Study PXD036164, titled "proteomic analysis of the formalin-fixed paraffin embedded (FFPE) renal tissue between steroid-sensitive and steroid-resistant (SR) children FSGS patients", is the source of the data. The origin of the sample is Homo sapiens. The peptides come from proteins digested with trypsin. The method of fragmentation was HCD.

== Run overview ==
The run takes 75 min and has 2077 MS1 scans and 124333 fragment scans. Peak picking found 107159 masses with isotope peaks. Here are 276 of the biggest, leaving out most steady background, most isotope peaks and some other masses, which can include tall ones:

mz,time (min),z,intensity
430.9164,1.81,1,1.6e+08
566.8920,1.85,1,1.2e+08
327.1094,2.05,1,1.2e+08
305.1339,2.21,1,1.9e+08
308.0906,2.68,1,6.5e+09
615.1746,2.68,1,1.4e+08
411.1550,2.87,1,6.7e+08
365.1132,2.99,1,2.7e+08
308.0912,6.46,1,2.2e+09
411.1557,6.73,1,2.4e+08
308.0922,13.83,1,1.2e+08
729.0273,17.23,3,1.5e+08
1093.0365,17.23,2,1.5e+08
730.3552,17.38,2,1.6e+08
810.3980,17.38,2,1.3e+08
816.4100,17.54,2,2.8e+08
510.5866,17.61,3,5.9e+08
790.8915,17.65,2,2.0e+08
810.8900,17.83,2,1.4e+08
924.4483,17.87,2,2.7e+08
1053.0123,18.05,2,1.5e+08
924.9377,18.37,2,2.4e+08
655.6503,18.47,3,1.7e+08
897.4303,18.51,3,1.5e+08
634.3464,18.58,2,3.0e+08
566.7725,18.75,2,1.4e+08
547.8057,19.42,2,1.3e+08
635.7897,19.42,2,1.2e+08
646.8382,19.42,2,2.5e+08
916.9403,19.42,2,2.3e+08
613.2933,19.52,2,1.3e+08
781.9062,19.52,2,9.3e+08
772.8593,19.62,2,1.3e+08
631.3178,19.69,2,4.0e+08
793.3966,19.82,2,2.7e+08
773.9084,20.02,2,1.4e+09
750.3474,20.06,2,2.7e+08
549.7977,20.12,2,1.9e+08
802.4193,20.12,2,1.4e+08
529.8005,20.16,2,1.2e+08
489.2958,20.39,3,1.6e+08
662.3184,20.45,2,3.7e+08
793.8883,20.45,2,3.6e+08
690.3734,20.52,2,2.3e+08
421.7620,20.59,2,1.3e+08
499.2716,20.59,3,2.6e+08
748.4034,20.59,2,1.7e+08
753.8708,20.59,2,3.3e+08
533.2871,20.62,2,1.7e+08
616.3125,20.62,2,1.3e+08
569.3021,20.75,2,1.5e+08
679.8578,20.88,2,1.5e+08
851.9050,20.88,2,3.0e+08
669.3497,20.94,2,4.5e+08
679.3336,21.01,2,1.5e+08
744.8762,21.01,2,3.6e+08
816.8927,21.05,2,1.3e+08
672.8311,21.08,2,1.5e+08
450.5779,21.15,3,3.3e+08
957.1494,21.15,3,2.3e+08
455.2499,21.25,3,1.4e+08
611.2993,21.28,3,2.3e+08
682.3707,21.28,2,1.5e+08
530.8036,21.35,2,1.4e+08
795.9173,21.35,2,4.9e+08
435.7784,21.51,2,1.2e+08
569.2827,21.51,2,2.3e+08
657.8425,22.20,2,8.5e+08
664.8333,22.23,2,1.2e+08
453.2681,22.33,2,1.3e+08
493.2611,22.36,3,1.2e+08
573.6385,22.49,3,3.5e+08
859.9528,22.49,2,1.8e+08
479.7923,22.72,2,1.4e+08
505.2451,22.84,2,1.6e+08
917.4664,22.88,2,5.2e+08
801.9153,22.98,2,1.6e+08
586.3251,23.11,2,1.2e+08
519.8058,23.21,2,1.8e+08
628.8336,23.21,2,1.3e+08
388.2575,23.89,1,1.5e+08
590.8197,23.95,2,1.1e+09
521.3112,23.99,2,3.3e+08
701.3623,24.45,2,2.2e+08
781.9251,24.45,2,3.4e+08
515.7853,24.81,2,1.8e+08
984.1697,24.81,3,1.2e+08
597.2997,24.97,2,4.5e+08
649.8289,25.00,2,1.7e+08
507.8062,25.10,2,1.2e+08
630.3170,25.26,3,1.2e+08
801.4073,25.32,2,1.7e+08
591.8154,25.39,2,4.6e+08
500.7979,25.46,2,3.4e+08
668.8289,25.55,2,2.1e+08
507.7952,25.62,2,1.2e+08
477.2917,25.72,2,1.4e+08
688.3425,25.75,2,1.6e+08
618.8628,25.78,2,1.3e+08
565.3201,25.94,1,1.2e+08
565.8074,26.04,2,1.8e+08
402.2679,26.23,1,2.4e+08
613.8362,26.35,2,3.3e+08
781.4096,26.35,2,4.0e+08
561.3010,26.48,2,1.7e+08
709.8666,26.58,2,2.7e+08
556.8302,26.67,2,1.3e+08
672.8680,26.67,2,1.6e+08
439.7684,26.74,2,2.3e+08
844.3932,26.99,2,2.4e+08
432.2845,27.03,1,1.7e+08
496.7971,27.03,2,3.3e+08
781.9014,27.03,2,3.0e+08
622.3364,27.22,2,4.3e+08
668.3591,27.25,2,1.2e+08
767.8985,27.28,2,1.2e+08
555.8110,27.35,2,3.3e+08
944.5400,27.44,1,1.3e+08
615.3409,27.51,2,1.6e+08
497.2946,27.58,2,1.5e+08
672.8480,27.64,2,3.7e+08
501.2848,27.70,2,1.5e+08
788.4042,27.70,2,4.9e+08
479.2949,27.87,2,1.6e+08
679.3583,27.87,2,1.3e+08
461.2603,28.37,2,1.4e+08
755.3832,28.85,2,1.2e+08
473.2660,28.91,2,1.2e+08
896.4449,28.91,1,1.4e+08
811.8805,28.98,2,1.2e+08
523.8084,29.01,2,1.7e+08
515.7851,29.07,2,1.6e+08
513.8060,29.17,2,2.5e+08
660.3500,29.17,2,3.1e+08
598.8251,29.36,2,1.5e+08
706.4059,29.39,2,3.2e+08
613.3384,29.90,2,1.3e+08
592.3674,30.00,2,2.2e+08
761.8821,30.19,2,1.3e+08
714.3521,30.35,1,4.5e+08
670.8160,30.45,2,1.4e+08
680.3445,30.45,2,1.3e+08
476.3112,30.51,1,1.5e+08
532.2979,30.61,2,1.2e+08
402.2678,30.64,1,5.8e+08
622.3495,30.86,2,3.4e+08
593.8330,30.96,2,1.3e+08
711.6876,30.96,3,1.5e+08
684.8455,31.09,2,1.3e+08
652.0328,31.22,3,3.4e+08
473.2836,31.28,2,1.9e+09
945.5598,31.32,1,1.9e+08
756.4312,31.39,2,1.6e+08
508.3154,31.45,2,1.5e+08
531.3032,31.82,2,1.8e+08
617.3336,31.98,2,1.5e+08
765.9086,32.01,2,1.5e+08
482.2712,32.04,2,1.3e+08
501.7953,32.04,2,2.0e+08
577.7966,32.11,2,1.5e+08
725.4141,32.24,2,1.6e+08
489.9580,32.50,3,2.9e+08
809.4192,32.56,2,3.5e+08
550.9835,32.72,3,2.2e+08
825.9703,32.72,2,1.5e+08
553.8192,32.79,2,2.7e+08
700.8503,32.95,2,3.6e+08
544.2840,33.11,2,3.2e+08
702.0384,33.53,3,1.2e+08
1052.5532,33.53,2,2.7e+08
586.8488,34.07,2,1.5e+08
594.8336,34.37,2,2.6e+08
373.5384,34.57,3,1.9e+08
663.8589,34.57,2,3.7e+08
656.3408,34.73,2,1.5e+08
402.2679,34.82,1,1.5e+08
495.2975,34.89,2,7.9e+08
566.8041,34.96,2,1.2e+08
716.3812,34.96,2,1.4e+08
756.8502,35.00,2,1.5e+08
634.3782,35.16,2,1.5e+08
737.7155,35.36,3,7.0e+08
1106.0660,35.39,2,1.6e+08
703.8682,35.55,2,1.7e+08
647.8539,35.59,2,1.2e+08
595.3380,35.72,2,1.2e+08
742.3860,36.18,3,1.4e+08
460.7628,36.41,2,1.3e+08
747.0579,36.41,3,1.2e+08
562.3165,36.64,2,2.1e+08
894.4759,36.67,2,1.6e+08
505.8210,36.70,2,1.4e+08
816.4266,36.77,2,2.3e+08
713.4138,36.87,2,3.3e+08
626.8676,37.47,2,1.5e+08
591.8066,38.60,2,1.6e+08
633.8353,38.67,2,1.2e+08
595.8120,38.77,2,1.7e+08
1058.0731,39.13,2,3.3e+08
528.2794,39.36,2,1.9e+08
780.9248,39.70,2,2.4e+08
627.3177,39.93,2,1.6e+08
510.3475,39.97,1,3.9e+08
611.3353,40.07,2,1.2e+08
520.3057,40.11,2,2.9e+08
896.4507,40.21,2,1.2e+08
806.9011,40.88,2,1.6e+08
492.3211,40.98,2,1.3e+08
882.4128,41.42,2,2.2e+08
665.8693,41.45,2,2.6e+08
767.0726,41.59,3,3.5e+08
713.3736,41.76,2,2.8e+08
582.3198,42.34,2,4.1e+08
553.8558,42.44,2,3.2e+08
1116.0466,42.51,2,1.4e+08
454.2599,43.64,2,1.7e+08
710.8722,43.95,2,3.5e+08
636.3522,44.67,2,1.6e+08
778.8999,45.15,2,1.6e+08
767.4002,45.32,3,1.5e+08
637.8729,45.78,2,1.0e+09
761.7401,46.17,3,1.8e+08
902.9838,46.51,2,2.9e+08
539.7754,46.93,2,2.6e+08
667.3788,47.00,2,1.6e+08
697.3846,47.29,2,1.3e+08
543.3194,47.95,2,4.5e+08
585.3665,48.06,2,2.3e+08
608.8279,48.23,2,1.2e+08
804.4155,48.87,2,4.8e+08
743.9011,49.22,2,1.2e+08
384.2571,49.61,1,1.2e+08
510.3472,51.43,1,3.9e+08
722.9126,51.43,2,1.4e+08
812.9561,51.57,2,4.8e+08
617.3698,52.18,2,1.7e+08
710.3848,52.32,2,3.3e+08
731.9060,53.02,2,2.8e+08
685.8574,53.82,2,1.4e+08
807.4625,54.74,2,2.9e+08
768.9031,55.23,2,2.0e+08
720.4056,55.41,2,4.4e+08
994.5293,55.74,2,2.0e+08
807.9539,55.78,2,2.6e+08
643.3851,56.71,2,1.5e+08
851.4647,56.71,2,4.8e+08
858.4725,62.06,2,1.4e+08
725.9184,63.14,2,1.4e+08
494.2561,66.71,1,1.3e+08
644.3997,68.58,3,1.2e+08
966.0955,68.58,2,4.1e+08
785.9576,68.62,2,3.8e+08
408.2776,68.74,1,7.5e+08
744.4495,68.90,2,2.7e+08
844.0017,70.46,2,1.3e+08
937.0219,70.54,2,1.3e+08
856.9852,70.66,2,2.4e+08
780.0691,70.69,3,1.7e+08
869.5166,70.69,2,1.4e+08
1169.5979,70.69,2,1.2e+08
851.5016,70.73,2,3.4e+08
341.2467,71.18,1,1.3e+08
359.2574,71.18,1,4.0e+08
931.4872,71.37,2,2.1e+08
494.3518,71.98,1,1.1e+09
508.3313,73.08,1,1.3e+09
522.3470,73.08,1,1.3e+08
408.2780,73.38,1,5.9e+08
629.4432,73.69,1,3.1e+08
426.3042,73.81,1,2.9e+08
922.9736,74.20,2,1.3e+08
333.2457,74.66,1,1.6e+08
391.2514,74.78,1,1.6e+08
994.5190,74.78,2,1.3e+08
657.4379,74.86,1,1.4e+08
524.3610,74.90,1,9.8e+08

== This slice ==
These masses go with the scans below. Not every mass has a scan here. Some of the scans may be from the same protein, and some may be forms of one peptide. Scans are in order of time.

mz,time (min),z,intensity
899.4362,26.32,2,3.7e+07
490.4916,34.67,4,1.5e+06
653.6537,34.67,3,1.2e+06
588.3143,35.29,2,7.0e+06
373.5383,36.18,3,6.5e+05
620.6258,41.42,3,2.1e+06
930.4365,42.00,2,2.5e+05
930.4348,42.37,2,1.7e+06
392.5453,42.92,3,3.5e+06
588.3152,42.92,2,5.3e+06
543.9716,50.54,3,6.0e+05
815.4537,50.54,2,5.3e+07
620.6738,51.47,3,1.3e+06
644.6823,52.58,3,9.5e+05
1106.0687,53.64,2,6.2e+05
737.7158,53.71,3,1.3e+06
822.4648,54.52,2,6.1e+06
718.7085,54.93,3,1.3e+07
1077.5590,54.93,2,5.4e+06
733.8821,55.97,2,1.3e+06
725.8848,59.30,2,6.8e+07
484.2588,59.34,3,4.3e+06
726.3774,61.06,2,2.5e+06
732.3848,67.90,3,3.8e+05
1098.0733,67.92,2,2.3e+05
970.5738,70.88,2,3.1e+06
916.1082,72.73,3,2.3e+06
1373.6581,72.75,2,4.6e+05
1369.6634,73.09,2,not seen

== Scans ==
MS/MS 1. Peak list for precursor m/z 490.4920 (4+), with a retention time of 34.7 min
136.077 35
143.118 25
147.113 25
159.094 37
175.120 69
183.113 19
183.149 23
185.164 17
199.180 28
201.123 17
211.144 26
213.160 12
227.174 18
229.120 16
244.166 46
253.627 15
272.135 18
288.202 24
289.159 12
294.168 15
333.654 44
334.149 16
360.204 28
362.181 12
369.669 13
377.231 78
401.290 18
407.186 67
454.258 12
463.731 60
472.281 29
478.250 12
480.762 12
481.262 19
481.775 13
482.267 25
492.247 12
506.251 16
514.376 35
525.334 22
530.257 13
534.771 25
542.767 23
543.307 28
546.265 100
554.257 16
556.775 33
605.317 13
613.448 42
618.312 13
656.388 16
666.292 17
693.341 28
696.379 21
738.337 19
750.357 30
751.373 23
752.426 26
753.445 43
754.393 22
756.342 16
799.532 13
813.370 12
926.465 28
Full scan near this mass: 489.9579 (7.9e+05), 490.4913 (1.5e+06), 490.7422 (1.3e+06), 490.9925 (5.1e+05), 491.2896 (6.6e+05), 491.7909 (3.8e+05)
Assigned peaks:
175.120,y1 +R
360.204,y3 +NA
546.265,y5 +GE
693.341,y6 +F
750.357,y7 +G
272.135,b2 +RD
666.292,b6
333.654,b6(2+)
813.370,b7 +F
407.186,b7(2+)
926.465,b8 +L
463.731,b8(2+)
556.775,b9(2+) +W
159.094,W immonium
Sequence: RDEAGHFLWPGFGENAR
Confidence: 99%
Lower-ranked matches: none

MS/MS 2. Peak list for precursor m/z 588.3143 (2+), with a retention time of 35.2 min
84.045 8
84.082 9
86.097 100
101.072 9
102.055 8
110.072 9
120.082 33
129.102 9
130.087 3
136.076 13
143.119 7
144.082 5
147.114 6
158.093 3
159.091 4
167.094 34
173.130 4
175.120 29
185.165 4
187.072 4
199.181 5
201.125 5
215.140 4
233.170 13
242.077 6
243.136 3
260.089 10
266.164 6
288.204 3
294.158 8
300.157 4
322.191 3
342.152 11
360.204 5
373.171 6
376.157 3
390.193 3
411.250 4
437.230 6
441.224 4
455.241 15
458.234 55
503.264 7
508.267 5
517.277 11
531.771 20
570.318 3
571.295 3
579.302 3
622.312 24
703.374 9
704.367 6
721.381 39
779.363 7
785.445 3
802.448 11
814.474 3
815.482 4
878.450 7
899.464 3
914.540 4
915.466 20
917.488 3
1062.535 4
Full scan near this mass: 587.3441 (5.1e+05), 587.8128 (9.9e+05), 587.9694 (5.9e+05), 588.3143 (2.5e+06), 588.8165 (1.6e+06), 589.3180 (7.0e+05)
Assigned peaks:
175.120,y1 +R
322.191,y2 +F
508.267,y3 +W
622.312,y4 +N
721.381,y5 +V
915.466,y6 +H(+57.02)
458.234,y6(2+)
1062.535,y7 +F
531.771,y7(2+)
455.241,b3 +IFH(+57.02)
158.093,y1-NH3
437.230,b3-H2O
233.170,a2
579.302,precursor-H2O(2+)
266.164,int. H(+57.02)V-CO
294.158,int. H(+57.02)V
441.224,int. FH(+57.02)V
86.097,L/I immonium
110.072,H immonium
120.082,F immonium
159.091,W immonium
Sequence: IFH(+57.02)VNWFR
Confidence: 90%
Lower-ranked matches: none

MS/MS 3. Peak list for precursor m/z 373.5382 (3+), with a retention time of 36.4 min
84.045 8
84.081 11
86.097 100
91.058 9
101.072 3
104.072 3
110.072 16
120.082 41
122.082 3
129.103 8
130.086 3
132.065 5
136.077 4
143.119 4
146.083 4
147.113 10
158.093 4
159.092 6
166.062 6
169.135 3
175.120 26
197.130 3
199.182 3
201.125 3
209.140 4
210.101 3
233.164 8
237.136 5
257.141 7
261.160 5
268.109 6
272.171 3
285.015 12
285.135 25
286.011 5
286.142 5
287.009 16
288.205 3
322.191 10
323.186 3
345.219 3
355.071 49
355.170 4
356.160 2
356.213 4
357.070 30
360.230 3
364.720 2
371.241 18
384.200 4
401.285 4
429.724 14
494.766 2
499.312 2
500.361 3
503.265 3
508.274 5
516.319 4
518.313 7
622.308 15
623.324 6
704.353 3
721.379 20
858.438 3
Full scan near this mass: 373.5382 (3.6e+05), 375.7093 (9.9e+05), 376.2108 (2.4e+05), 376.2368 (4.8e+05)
Relative to scan 2, the neutral mass is about 57.02 Da lighter. Shared peaks include scan 2's y1, y2, y3, y4 and y5. Moved by the same mass, divided by the ion's charge: that scan's y6 to 858.438, y6(2+) to 429.724, y7(2+) to 503.265.
Assigned peaks:
175.120,y1 +R
322.191,y2 +F
508.274,y3 +W
622.308,y4 +N
721.379,y5 +V
858.438,y6 +H
429.724,y6(2+)
503.265,y7(2+) +F
261.160,b2 +IF
158.093,y1-NH3
704.353,y5-NH3
233.164,a2
209.140,int. HV-CO
237.136,int. HV
257.141,int. FH-CO
285.135,int. FH
86.097,L/I immonium
110.072,H immonium
120.082,F immonium
159.092,W immonium
Sequence: IFHVNWFR
Confidence: 99%
Lower-ranked matches: none

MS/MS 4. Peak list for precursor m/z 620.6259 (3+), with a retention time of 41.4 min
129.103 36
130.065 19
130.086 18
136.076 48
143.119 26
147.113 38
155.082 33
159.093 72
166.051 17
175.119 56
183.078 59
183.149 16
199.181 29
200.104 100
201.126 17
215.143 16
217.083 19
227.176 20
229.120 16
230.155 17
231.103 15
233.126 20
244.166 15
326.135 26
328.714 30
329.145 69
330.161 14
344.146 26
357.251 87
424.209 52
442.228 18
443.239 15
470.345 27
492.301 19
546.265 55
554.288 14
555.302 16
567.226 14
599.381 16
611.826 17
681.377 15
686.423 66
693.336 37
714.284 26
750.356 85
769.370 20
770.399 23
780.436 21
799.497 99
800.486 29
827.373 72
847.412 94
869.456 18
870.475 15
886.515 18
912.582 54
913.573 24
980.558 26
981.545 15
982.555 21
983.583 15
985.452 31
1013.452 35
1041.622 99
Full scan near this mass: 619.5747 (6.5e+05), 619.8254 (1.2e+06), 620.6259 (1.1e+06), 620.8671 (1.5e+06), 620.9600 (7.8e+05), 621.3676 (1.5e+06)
Assigned peaks:
175.119,y1 +R
546.265,y5
693.336,y6 +F
750.356,y7 +G
847.412,y8 +P
424.209,y8(2+)
714.284,b6
827.373,b7 +L
1013.452,b8 +W
217.083,a2
985.452,a8
159.093,W immonium
Sequence: DEAGH(+57.02)FLWPGFGENAR
Confidence: 40%
Lower-ranked matches: DE(+57.02)AGHFLWPGFGENAR (15%); D(+57.02)EAGHFLWPGFGENAR (10%); (+57.02)-DEAGHFLWPGFGENAR (10%)
The site of the modification is ambiguous.

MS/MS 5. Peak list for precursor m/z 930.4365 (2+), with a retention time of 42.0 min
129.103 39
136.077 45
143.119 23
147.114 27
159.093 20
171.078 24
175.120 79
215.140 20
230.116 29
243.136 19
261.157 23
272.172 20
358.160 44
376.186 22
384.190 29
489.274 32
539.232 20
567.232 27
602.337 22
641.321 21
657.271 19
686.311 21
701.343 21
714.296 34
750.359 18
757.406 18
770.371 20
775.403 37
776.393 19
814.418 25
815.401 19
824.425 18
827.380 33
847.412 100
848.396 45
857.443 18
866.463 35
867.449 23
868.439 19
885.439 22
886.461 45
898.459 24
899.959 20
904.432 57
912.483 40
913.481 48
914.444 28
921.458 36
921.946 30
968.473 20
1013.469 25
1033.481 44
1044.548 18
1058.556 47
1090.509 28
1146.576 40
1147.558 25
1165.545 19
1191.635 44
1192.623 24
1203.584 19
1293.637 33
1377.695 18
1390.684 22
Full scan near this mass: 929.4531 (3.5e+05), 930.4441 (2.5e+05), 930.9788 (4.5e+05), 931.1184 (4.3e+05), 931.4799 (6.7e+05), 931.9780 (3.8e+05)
Assigned peaks:
175.120,y1 +R
750.359,y7
847.412,y8 +P
1033.481,y9 +W
1146.576,y10 +L
1293.637,y11 +F
714.296,b6
827.380,b7 +L
1013.469,b8 +W
686.311,b12(2+)
641.321,int. H(+57.02)FLW
159.093,W immonium
Sequence: DEAGH(+57.02)FLWPGFGENAR
Confidence: 25%
Lower-ranked matches: DE(+57.02)AGHFLWPGFGENAR (10%); D(+57.02)EAGHFLWPGFGENAR (5%)
The site of the modification is ambiguous.

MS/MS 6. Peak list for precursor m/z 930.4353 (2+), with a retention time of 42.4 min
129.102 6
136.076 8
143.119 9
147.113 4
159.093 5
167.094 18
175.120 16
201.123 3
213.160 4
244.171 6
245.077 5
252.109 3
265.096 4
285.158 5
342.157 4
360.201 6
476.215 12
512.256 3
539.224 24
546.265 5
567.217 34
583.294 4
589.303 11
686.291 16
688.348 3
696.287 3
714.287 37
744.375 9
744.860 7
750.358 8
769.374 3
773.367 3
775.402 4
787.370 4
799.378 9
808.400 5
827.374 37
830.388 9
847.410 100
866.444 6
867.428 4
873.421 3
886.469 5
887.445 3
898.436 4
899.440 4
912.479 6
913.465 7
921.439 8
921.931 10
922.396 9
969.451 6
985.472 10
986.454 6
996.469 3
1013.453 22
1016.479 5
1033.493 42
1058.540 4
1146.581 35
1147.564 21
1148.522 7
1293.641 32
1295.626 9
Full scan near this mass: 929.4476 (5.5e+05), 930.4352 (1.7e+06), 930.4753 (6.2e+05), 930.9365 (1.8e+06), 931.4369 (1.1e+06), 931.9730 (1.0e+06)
Relative to scan 1, the neutral mass is about 99.08 Da lighter. Recurring here: scan 1's y1, y3, y5 and y7. Moved by the same mass: scan 1's b6 to 567.217 (b5 here), b7 to 714.287 (b6 here), b8 to 827.374 (b7 here).
Assigned peaks:
175.120,y1 +R
360.201,y3 +NA
546.265,y5 +GE
750.358,y7 +GF
847.410,y8 +P
1033.493,y9 +W
1146.581,y10 +L
1293.641,y11 +F
744.375,y12(2+) +H(+57.02)
808.400,y14(2+) +AG
245.077,b2 +DE
567.217,b5 +AGH(+57.02)
714.287,b6 +F
827.374,b7 +L
1013.453,b8 +W
830.388,y8-NH3
539.224,a5
686.291,a6
799.378,a7
252.109,int. GH(+57.02)
342.157,int. H(+57.02)F
159.093,W immonium
Sequence: DEAGH(+57.02)FLWPGFGENAR
Confidence: 75%
Lower-ranked matches: none

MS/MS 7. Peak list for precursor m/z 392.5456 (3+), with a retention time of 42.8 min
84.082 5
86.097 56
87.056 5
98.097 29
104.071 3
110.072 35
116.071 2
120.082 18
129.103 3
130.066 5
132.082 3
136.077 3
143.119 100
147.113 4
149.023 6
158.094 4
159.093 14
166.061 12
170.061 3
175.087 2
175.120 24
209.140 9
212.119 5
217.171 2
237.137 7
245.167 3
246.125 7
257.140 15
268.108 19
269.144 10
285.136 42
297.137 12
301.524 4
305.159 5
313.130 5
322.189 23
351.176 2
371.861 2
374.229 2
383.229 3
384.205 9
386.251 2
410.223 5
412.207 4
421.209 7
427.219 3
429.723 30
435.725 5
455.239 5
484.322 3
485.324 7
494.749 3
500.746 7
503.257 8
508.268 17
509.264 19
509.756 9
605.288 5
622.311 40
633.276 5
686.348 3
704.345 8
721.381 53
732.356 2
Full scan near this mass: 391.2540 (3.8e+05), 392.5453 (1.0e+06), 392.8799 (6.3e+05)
Same neutral mass as scan 2, in a different charge state, but 8 min later. A modification may sit on another residue here, which would move the fragments between the two sites. The peaks in common include that scan's b3, y1, y2, y3, y4 and y5.
Assigned peaks:
175.120,y1 +R
322.189,y2 +F
508.268,y3 +W
622.311,y4 +N
721.381,y5 +V
429.723,y6(2+) +H
503.257,y7(2+) +F
455.239,b3 +(+57.02)-IFH
158.094,y1-NH3
305.159,y2-NH3
246.125,y3-NH3(2+)
605.288,y4-NH3
421.209,y6-NH3(2+)
494.749,y7-NH3(2+)
143.119,a1
209.140,int. HV-CO
237.137,int. HV
257.140,int. FH-CO
285.136,int. FH
351.176,int. HVN
384.205,int. FHV
86.097,L/I immonium
87.056,N immonium
110.072,H immonium
120.082,F immonium
159.093,W immonium
Sequence: (+57.02)-IFHVNWFR
Confidence: 85%
Lower-ranked matches: none

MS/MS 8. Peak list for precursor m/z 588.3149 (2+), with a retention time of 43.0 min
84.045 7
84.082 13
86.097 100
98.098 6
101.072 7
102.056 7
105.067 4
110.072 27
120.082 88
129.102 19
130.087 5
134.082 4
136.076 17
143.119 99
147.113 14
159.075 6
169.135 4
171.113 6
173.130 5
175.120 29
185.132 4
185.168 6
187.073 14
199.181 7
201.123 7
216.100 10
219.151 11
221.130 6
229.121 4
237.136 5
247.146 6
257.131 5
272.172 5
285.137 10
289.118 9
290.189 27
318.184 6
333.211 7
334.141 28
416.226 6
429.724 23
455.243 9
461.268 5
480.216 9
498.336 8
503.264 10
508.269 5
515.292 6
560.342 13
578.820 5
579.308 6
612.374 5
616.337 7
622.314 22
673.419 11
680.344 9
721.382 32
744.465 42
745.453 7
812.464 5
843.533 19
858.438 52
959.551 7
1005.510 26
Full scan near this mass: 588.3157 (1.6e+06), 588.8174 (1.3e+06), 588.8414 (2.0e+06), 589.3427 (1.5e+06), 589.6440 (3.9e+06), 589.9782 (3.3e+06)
Same neutral mass as scan 7, in a different charge state and at about the same time. Recurring here: scan 7's b3, y1, y3, y4, y5 and y6(2+).
Assigned peaks:
175.120,y1 +R
508.269,y3 +WF
622.314,y4 +N
721.382,y5 +V
858.438,y6 +H
429.724,y6(2+)
1005.510,y7 +F
171.113,b1 +(+57.02)-I
318.184,b2 +F
455.243,b3 +H
143.119,a1
290.189,a2
579.308,precursor-H2O(2+)
237.136,int. HV
285.137,int. FH
86.097,L/I immonium
110.072,H immonium
120.082,F immonium
Sequence: (+57.02)-IFHVNWFR
Confidence: 85%
Lower-ranked matches: none

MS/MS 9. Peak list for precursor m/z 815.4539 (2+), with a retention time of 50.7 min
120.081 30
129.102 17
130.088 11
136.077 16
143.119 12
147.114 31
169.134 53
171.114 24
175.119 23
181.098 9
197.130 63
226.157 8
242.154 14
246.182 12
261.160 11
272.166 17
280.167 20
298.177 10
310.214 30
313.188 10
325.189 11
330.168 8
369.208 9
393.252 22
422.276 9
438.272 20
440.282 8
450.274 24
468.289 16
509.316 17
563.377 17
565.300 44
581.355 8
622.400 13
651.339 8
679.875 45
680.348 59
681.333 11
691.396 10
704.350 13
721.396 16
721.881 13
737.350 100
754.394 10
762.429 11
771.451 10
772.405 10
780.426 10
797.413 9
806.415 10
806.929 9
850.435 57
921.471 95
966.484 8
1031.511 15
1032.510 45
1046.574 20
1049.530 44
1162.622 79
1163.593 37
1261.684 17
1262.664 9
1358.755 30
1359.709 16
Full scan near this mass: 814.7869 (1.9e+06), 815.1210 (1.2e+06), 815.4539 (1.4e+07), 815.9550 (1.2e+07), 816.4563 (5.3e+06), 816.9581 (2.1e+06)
Assigned peaks:
147.114,y1 +K
246.182,y2 +V
393.252,y3 +F
565.300,y5 +GD
737.350,y7 +GD
850.435,y8 +L
921.471,y9 +A
1049.530,y10 +Q
1162.622,y11 +L
1261.684,y12 +V
1358.755,y13 +P
679.875,y13(2+)
171.114,b2 +LG
272.166,b3 +T
468.289,b5 +PV
129.102,y1-H2O
130.088,y1-NH3
1031.511,y10-H2O
1032.510,y10-NH3
721.396,y14-H2O(2+)
721.881,y14-NH3(2+)
450.274,b5-H2O
143.119,a2
806.929,precursor-NH3(2+)
169.134,int. PV-CO
197.130,int. PV
280.167,int. TPV-H2O
298.177,int. TPV
310.214,int. PVL
313.188,int. LQA
438.272,int. PVLQ
120.081,F immonium
Sequence: LGTPVLQALGDGDFVK
Confidence: 99%
Lower-ranked matches: none

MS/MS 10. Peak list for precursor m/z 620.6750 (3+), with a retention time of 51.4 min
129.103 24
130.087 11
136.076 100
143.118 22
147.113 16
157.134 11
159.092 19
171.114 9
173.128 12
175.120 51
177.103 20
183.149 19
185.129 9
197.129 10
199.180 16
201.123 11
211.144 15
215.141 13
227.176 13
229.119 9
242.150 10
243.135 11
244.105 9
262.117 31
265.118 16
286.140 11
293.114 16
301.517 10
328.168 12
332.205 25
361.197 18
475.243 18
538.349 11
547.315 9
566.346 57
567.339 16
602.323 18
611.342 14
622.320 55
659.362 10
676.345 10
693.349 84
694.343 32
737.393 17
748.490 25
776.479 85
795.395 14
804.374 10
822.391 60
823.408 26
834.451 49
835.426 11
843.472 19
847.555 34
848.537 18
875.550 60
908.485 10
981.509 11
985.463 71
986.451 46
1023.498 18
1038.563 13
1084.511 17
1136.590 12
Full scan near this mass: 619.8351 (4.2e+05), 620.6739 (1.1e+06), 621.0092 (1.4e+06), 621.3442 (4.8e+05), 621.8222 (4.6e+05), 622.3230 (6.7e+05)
Assigned peaks:
175.120,y1 +R
361.197,y2 +W
475.243,y3 +N
622.320,y4 +F
693.349,y5 +A
822.391,y6 +E
985.463,y7 +Y
1084.511,y8 +V
566.346,b5
332.205,b6(2+) +P
776.479,b7 +L
875.550,b8 +V
804.374,y6-H2O
795.395,y13-NH3(2+)
611.342,b11-NH3(2+)
834.451,b14-H2O(2+)
538.349,a5
748.490,a7
847.555,a8
183.149,int. PL-CO
197.129,int. VP
211.144,int. PL
265.118,int. YE-CO
293.114,int. YE
602.323,int. PLVYE
136.076,Y immonium
159.092,W immonium
Sequence: RPK(+27.99)GVPLVYEAFNWR
Confidence: 60%
Lower-ranked matches: (+27.99)-RPKGVPLVYEAFNWR (25%)
The site of the modification is ambiguous.

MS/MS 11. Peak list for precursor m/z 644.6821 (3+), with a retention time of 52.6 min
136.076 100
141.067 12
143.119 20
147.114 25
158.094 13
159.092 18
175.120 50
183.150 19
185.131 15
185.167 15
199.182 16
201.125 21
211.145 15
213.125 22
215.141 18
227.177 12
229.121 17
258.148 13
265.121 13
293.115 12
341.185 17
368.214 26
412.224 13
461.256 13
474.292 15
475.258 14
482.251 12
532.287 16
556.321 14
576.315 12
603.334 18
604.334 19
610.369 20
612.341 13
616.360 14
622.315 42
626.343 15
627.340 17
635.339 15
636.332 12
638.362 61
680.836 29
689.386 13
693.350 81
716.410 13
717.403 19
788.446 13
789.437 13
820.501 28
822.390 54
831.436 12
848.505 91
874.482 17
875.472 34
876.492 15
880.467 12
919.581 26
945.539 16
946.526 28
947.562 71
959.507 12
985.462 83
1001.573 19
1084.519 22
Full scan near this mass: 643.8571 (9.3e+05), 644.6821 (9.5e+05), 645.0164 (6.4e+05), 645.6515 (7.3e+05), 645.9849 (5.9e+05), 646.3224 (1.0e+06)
Assigned peaks:
175.120,y1 +R
622.315,y4 +FNW
693.350,y5 +A
822.390,y6 +E
985.462,y7 +Y
1084.519,y8 +V
638.362,b5
368.214,b6(2+) +P
848.505,b7 +L
947.562,b8 +V
474.292,b8(2+)
158.094,y1-NH3
831.436,y13-NH3(2+)
717.403,b6-H2O
610.369,a5
919.581,a8
183.150,int. PL-CO
211.145,int. PL
265.121,int. YE-CO
293.115,int. YE
136.076,Y immonium
159.092,W immonium
Sequence: RPK(+100.02)GVPLVYEAFNWR
Confidence: 85%
Lower-ranked matches: none

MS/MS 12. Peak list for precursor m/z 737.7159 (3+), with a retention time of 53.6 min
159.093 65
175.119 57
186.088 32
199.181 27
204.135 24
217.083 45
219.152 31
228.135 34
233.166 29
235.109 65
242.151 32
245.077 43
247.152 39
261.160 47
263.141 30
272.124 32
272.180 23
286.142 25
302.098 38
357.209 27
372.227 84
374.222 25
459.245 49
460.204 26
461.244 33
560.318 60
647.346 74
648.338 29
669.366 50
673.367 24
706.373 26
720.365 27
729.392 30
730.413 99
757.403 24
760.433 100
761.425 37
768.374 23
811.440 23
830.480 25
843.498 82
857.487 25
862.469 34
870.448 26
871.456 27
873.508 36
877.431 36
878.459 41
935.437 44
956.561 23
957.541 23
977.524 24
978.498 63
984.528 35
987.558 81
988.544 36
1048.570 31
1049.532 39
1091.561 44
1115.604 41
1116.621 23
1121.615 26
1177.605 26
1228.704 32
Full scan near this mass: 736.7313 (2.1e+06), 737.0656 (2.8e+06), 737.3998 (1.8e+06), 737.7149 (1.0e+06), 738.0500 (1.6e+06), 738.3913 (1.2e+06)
Assigned peaks:
204.135,y2 +GK
372.227,y4 +PA
730.413,y8
843.498,y9 +L
956.561,y10 +I
862.469,y16(2+)
245.077,b2 +DE
302.098,b3 +G
830.480,y16-CH4SO(2+)
217.083,a2
286.142,int. TSP
159.093,W immonium
Sequence: DEGWLAEH(+57.02)M(+15.99)LILGITSPAGK
Confidence: 30%
Lower-ranked matches: DEGWLAE(+57.02)HM(+15.99)LILGITSPAGK (5%)
The site of the modification is ambiguous.

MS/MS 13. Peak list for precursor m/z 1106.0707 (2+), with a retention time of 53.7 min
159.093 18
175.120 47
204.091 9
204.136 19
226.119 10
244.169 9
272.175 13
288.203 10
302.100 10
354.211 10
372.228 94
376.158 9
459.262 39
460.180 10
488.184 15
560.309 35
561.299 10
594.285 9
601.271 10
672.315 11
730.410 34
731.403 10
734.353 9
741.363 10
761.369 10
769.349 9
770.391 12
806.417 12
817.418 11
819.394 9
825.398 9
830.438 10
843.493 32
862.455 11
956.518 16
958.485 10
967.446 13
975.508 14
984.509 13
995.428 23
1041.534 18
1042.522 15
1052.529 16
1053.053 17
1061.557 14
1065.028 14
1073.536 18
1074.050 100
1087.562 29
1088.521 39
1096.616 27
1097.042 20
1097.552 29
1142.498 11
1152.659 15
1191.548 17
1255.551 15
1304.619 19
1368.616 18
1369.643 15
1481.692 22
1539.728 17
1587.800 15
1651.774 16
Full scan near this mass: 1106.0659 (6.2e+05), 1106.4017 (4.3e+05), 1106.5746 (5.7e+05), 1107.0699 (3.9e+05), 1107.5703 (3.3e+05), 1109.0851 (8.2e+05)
Assigned peaks:
204.136,y2 +GK
372.228,y4 +PA
459.262,y5 +S
560.309,y6 +T
730.410,y8 +GI
843.493,y9 +L
302.100,b3 +DEG
488.184,b4 +W
601.271,b5 +L
672.315,b6 +A
995.428,b8 +EH(+57.02)
1255.551,b10 +M(+15.99)L
1368.616,b11 +I
1481.692,b12 +L
741.363,b12(2+)
975.508,y18-NH3(2+)
1191.548,b10-CH4SO
817.418,b14-H2O(2+)
1097.042,precursor-H2O(2+)
1097.552,precursor-NH3(2+)
226.119,int. PAG
159.093,W immonium
Sequence: DEGWLAEH(+57.02)M(+15.99)LILGITSPAGK
Confidence: 60%
Lower-ranked matches: DEGWLAE(+57.02)HM(+15.99)LILGITSPAGK (15%)
The site of the modification is ambiguous.

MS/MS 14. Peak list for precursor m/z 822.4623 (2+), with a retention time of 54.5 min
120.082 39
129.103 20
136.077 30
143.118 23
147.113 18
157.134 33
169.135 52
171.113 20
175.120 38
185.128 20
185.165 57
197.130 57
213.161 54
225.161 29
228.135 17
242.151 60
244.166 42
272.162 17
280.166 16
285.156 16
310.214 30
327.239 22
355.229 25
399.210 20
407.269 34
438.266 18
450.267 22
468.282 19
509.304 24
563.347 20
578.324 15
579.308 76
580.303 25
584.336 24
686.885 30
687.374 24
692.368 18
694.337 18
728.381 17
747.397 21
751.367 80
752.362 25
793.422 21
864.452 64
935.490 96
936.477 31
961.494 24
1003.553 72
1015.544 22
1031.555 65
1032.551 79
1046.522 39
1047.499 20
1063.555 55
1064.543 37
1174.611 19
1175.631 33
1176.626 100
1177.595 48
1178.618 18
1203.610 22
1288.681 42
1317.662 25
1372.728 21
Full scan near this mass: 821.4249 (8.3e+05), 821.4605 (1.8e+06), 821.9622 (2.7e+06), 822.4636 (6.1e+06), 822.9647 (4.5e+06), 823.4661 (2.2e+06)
Assigned peaks: none made
Sequence: unassigned

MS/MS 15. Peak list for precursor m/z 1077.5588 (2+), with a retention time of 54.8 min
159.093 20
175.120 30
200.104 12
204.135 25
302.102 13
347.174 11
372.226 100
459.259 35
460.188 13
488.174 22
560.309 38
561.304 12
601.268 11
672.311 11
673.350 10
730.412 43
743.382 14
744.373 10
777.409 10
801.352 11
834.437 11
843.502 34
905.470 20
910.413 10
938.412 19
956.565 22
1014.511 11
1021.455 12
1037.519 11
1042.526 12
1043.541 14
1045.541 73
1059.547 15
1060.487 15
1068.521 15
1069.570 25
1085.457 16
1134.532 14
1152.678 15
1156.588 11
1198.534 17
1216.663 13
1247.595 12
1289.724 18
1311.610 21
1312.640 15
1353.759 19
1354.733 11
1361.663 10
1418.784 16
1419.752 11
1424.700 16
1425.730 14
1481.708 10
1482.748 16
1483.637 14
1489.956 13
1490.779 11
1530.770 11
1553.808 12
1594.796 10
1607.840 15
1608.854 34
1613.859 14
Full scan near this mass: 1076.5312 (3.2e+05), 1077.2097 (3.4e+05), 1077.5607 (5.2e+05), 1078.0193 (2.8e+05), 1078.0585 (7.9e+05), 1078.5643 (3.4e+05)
Assigned peaks:
204.135,y2 +GK
372.226,y4 +PA
459.259,y5 +S
560.309,y6 +T
730.412,y8 +GI
843.502,y9 +L
956.565,y10 +I
1353.759,y13 +HM(+15.99)L
1553.808,y15 +AE
777.409,y15(2+)
302.102,b3 +DEG
488.174,b4 +W
601.268,b5 +L
672.311,b6 +A
801.352,b7 +E
938.412,b8 +H
1085.457,b9 +M(+15.99)
1198.534,b10 +L
1311.610,b11 +I
1424.700,b12 +L
1481.708,b13 +G
1594.796,b14 +I
1134.532,b10-CH4SO
460.188,a4
910.413,a8
159.093,W immonium
Sequence: DEGWLAEHM(+15.99)LILGITSPAGK
Confidence: 99%
Lower-ranked matches: none

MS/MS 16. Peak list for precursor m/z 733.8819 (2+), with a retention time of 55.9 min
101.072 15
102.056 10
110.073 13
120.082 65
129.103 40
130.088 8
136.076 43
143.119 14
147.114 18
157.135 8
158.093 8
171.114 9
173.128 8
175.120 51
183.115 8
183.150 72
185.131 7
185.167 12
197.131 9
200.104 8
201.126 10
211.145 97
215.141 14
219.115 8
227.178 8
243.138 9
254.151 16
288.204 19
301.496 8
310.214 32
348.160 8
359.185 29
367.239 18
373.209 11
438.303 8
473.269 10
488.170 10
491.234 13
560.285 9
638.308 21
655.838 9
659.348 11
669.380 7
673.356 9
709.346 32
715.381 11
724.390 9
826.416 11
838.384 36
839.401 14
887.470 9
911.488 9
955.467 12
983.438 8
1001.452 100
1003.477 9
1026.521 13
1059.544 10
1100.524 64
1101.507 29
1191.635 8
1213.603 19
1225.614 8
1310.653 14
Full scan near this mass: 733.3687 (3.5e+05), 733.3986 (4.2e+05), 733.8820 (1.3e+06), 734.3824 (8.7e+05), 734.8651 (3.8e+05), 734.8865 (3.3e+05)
Assigned peaks:
175.120,y1 +R
491.234,y3 +NW(+15.99)
638.308,y4 +F
709.346,y5 +A
838.384,y6 +E
1001.452,y7 +Y
1100.524,y8 +V
1213.603,y9 +L
1310.653,y10 +P
655.838,y10(2+)
254.151,b3 +GVP
367.239,b4 +L
158.093,y1-NH3
359.185,y2-H2O
983.438,y7-H2O
129.103,a2
183.150,int. PL-CO
197.131,int. VP
211.145,int. PL
219.115,int. AF
310.214,int. VPL
673.356,int. PLVYEA
102.056,E immonium
120.082,F immonium
136.076,Y immonium
Sequence: GVPLVYEAFNW(+15.99)R
Confidence: 75%
Lower-ranked matches: none

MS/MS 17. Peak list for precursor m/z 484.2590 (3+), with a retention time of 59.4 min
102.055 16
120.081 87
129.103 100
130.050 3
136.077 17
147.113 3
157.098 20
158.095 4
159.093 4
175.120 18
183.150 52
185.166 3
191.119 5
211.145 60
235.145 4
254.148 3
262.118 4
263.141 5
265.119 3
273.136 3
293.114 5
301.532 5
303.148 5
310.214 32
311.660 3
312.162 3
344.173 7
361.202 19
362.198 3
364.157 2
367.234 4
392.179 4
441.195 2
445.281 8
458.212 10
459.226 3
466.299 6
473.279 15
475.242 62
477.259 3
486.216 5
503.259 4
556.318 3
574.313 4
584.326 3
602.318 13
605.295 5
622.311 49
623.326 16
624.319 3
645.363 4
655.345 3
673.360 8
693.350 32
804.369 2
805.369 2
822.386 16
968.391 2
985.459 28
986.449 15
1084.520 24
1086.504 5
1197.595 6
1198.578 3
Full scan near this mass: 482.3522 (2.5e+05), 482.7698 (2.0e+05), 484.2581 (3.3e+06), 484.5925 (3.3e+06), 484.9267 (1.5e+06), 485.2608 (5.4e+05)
Against scan 11, this peptide measures about 481.27 Da lighter. Shared peaks include scan 11's y1, y4, y5, y6, y7 and y8. Shifted by that mass: scan 11's b5 to 157.098 (b2 here), b7 to 367.234 (b4 here), b8 to 466.299 (b5 here).
Assigned peaks:
175.120,y1 +R
361.202,y2 +W
475.242,y3 +N
622.311,y4 +F
311.660,y4(2+)
693.350,y5 +A
822.386,y6 +E
985.459,y7 +Y
1084.520,y8 +V
1197.595,y9 +L
157.098,b2 +GV
254.148,b3 +P
367.234,b4 +L
466.299,b5 +V
158.095,y1-NH3
344.173,y2-NH3
458.212,y3-NH3
303.148,y4-NH3(2+)
804.369,y6-H2O
805.369,y6-NH3
129.103,a2
183.150,int. PL-CO
211.145,int. PL
235.145,int. VY-CO
262.118,int. FN
263.141,int. VY
265.119,int. YE-CO
293.114,int. YE
310.214,int. VPL
392.179,int. VYE
473.279,int. PLVY
602.318,int. PLVYE
673.360,int. PLVYEA
102.055,E immonium
120.081,F immonium
136.077,Y immonium
159.093,W immonium
Sequence: GVPLVYEAFNWR
Confidence: 99%
Lower-ranked matches: none

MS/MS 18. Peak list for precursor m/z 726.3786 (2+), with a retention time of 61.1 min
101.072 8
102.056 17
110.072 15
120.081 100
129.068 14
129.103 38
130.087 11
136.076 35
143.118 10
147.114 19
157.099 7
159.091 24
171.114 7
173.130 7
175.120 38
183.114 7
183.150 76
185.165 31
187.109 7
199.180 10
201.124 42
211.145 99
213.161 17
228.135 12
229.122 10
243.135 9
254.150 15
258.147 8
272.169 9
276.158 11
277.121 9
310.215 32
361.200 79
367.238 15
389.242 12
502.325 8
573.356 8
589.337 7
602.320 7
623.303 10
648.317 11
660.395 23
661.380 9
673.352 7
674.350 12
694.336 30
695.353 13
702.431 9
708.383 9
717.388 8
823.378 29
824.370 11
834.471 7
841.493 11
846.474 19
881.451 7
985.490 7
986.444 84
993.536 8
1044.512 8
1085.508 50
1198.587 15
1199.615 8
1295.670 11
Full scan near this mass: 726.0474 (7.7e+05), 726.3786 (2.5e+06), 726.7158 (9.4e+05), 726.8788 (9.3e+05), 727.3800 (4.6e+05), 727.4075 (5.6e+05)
Compared with scan 17, the neutral mass is about 0.99 Da heavier. Recurring here: scan 17's b2, b3, b4, y1 and y2. Shifted by that mass: scan 17's y4 to 623.303, y5 to 694.336, y6 to 823.378, y7 to 986.444, y8 to 1085.508.
Assigned peaks:
175.120,y1 +R
361.200,y2 +W
623.303,y4 +FN(+0.98)
694.336,y5 +A
823.378,y6 +E
986.444,y7 +Y
1085.508,y8 +V
1198.587,y9 +L
648.317,y10(2+) +P
157.099,b2 +GV
254.150,b3 +P
367.238,b4 +L
129.103,a2
183.150,int. PL-CO
185.165,int. LV-CO
211.145,int. PL
213.161,int. LV
310.215,int. VPL
602.320,int. PLVYE
102.056,E immonium
120.081,F immonium
136.076,Y immonium
159.091,W immonium
Sequence: GVPLVYEAFN(+0.98)WR
Confidence: 98%
Lower-ranked matches: none

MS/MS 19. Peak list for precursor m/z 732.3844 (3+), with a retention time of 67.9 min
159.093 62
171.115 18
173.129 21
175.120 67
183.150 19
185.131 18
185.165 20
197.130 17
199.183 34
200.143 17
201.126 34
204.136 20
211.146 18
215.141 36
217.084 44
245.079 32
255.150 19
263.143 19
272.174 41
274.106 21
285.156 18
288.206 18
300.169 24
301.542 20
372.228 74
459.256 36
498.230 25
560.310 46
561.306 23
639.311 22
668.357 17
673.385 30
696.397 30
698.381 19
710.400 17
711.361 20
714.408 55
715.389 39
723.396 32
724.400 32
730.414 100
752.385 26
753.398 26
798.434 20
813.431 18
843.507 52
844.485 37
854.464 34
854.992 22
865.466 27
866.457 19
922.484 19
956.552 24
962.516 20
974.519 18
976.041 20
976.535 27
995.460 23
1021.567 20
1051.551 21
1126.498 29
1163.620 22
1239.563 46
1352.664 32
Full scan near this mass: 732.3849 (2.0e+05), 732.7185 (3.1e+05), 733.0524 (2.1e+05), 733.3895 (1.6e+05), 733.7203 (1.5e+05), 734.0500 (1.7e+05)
Relative to scan 15, the neutral mass is about 41.03 Da heavier. The peaks in common include scan 15's y2, y4, y5, y6, y8 and y9. Moved by the same mass: that scan's b10 to 1239.563, b11 to 1352.664.
Assigned peaks:
204.136,y2 +GK
372.228,y4 +PA
459.256,y5 +S
560.310,y6 +T
673.385,y7 +I
730.414,y8 +G
843.507,y9 +L
854.464,y16(2+)
976.041,y18(2+) +GW
245.079,b2 +DE
1239.563,b10
1352.664,b11 +I
217.084,a2
274.106,a3
159.093,W immonium
976.535,y18(2+)+i
Sequence: DEGWLAEH(+57.02)MLILGITSPAGK
Confidence: 50%
Lower-ranked matches: DEGWLAE(+57.02)HMLILGITSPAGK (15%); DEGWLAEHM(+57.02)LILGITSPAGK (5%)
The site of the modification is ambiguous.

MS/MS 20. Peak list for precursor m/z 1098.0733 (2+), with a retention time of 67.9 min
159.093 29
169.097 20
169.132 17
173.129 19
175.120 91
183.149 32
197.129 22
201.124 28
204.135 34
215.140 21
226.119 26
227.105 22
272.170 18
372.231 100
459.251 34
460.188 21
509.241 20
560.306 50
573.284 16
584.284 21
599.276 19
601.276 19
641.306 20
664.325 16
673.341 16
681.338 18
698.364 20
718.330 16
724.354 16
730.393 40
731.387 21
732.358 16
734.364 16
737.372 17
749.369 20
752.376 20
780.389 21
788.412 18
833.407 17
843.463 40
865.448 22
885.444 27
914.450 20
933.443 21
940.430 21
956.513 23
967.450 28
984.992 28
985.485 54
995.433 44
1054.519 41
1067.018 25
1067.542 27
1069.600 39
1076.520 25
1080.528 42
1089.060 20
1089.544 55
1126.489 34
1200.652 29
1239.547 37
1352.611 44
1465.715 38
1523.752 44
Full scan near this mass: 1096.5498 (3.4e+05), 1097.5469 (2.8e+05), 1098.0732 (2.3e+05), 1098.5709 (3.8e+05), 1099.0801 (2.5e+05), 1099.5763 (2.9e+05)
Assigned peaks:
204.135,y2 +GK
372.231,y4 +PA
459.251,y5 +S
560.306,y6 +T
995.433,b8
1239.547,b10 +ML
1352.611,b11 +I
1465.715,b12 +L
724.354,b12-H2O(2+)
1089.060,precursor-H2O(2+)
1089.544,precursor-NH3(2+)
226.119,int. PAG
159.093,W immonium
Sequence: DEGWLAEH(+57.02)MLILGITSPAGK
Confidence: 20%
Lower-ranked matches: DE(+57.02)GWLAEHMLILGITSPAGK (5%); DEGWLAE(+57.02)HMLILGITSPAGK (5%)
The site of the modification is ambiguous.

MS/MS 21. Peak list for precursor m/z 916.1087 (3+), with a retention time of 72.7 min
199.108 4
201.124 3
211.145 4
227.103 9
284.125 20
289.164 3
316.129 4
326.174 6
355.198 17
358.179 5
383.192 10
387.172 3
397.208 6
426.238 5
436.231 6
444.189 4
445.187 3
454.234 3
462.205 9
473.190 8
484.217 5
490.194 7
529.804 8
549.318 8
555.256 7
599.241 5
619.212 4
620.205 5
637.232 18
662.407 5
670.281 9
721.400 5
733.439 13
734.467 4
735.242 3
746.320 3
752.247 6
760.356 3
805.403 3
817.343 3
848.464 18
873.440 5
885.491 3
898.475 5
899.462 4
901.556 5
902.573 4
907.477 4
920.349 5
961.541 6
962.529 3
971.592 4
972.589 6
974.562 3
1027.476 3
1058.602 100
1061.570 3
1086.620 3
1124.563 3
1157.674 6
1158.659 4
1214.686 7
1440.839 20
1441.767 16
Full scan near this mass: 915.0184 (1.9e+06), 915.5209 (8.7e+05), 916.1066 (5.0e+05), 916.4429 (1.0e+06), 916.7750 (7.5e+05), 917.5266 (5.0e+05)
Assigned peaks:
289.164,y3 +GGR
436.231,y4 +F
549.318,y5 +I
662.407,y6 +I
733.439,y7 +A
848.464,y8 +D
961.541,y9 +I
1058.602,y10 +P
529.804,y10(2+)
1157.674,y11 +V
1214.686,y12 +G
490.194,b4
637.232,b5 +M(+15.99)
752.247,b6 +D
920.349,b8 +PA
619.212,b5-H2O
620.205,b5-NH3
735.242,b6-NH3
462.205,a4
199.108,int. PE-CO
211.145,int. PI
227.103,int. PE
284.125,int. DPA
316.129,int. WE
326.174,int. PID
358.179,int. PIM(+15.99)
383.192,int. PEGV
397.208,int. PIDA
484.217,int. PAWE
555.256,int. PAWEA
Sequence: QC(+47.98)PIM(+15.99)DPAWEAPEGVPIDAIIFGGR
Confidence: 80%
Lower-ranked matches: QC(+47.98)P(+15.99)IMDPAWEAPEGVPIDAIIFGGR (5%)
The site of the modification is ambiguous.

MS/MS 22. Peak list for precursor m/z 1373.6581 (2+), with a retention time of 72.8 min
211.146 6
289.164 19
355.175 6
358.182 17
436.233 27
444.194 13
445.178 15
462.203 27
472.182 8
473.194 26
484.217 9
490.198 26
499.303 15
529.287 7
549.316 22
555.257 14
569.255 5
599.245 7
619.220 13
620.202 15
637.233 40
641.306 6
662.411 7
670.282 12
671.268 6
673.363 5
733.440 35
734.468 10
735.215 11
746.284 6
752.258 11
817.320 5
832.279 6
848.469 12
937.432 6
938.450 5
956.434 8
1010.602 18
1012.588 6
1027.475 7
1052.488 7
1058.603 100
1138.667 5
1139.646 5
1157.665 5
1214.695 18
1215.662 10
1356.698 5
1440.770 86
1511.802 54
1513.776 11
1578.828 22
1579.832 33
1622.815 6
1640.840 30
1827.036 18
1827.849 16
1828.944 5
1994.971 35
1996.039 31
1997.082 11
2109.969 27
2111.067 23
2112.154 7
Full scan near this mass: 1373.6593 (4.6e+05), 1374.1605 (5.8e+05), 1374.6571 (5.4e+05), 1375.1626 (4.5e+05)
Assigned peaks:
289.164,y3 +GGR
436.233,y4 +F
549.316,y5 +I
662.411,y6 +I
733.440,y7 +A
848.469,y8 +D
1058.603,y10 +PI
1157.665,y11 +V
1214.695,y12 +G
1440.770,y14 +PE
1511.802,y15 +A
1640.840,y16 +E
490.198,b4
637.233,b5 +M(+15.99)
752.258,b6 +D
1139.646,y11-H2O
472.182,b4-H2O
619.220,b5-H2O
620.202,b5-NH3
832.279,b7-NH3
462.203,a4
211.146,int. PI
355.175,int. PAW
358.182,int. PIM(+15.99)
555.257,int. PAWEA
Sequence: QC(+47.98)PIM(+15.99)DPAWEAPEGVPIDAIIFGGR
Confidence: 80%
Lower-ranked matches: none

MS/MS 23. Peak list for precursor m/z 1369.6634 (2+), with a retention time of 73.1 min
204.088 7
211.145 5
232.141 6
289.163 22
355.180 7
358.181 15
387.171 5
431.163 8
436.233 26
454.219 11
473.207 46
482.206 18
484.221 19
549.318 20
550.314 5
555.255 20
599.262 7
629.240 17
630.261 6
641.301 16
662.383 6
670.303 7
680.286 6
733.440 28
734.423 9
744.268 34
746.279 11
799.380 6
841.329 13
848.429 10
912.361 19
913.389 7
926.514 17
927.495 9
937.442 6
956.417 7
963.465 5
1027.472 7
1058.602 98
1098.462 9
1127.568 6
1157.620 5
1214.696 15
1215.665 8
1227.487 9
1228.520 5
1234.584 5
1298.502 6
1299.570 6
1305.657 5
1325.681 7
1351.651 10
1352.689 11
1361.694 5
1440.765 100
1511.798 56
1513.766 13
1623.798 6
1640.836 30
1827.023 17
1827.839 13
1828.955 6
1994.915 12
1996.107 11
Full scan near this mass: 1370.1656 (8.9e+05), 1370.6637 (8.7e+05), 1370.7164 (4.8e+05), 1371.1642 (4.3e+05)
Assigned peaks:
232.141,y2 +GR
289.163,y3 +G
436.233,y4 +F
549.318,y5 +I
733.440,y7 +AI
1058.602,y10 +PID
1214.696,y12 +GV
1440.765,y14 +PE
1511.798,y15 +A
1640.836,y16 +E
482.206,b4
629.240,b5 +M(+15.99)
744.268,b6 +D
841.329,b7 +P
912.361,b8 +A
1227.487,b10 +WE
1298.502,b11 +A
211.145,int. PI
355.180,int. PAW
358.181,int. PIM(+15.99)
431.163,int. M(+15.99)DPA
473.207,int. PIM(+15.99)D
484.221,int. PAWE
555.255,int. PAWEA
641.301,int. PIM(+15.99)DPA
Sequence: (-17.03)-QC(+57.02)PIM(+15.99)DPAWEAPEGVPIDAIIFGGR
Confidence: 99%
Lower-ranked matches: none

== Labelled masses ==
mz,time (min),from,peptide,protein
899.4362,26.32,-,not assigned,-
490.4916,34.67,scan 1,RDEAGHFLWPGFGENAR,PCK2
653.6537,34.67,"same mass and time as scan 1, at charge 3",RDEAGHFLWPGFGENAR,PCK2
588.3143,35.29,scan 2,IFH(+57.02)VNWFR,PCK2 (or a close relative)
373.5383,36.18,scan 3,IFHVNWFR,PCK2 (or a close relative)
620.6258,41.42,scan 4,DEAGH(+57.02)FLWPGFGENAR (only a guess),"PCK2, if the peptide is right"
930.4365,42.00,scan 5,DEAGH(+57.02)FLWPGFGENAR (only a guess),"PCK2, if the peptide is right"
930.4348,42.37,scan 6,DEAGH(+57.02)FLWPGFGENAR (uncertain),"PCK2, if the peptide is right"
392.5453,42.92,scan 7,(+57.02)-IFHVNWFR,PCK2 (or a close relative)
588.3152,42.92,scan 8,(+57.02)-IFHVNWFR,PCK2 (or a close relative)
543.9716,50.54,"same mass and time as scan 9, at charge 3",LGTPVLQALGDGDFVK,PCK2
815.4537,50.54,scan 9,LGTPVLQALGDGDFVK,PCK2
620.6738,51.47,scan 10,RPK(+27.99)GVPLVYEAFNWR (site uncertain),PCK2
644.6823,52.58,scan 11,RPK(+100.02)GVPLVYEAFNWR,PCK2
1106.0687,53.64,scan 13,DEGWLAEH(+57.02)M(+15.99)LILGITSPAGK (uncertain),"PCK2, if the peptide is right"
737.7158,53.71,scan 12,DEGWLAEH(+57.02)M(+15.99)LILGITSPAGK (only a guess),"PCK2, if the peptide is right"
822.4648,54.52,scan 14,not assigned,-
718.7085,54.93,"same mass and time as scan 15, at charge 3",DEGWLAEHM(+15.99)LILGITSPAGK,PCK2
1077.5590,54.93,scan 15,DEGWLAEHM(+15.99)LILGITSPAGK,PCK2
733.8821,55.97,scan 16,GVPLVYEAFNW(+15.99)R (uncertain),"PCK2, if the peptide is right"
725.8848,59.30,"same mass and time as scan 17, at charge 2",GVPLVYEAFNWR,PCK2
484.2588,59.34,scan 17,GVPLVYEAFNWR,PCK2
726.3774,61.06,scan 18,GVPLVYEAFN(+0.98)WR,PCK2
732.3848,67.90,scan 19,DEGWLAEH(+57.02)MLILGITSPAGK (uncertain),"PCK2, if the peptide is right"
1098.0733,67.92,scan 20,DEGWLAEH(+57.02)MLILGITSPAGK (only a guess),"PCK2, if the peptide is right"
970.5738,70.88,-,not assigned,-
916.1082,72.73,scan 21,QC(+47.98)PIM(+15.99)DPAWEAPEGVPIDAIIFGGR (site uncertain),PCK2
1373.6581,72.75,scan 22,QC(+47.98)PIM(+15.99)DPAWEAPEGVPIDAIIFGGR (uncertain),"PCK2, if the peptide is right"
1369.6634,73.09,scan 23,(-17.03)-QC(+57.02)PIM(+15.99)DPAWEAPEGVPIDAIIFGGR,PCK2

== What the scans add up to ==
- Scans 1, 2, 3, 7, 8, 9, 10, 11, 15, 17, 18, 21 and 23: 7 peptides of Phosphoenolpyruvate carboxykinase [GTP], mitochondrial (PCK2, Q16822). These scans cover residues 194-209, 275-294, 430-469 and 529-553 of its 640 residues. 1 of the peptides could also come from a close relative. Scans 4, 5, 6, 12, 13, 16, 19, 20 and 22 may belong here too.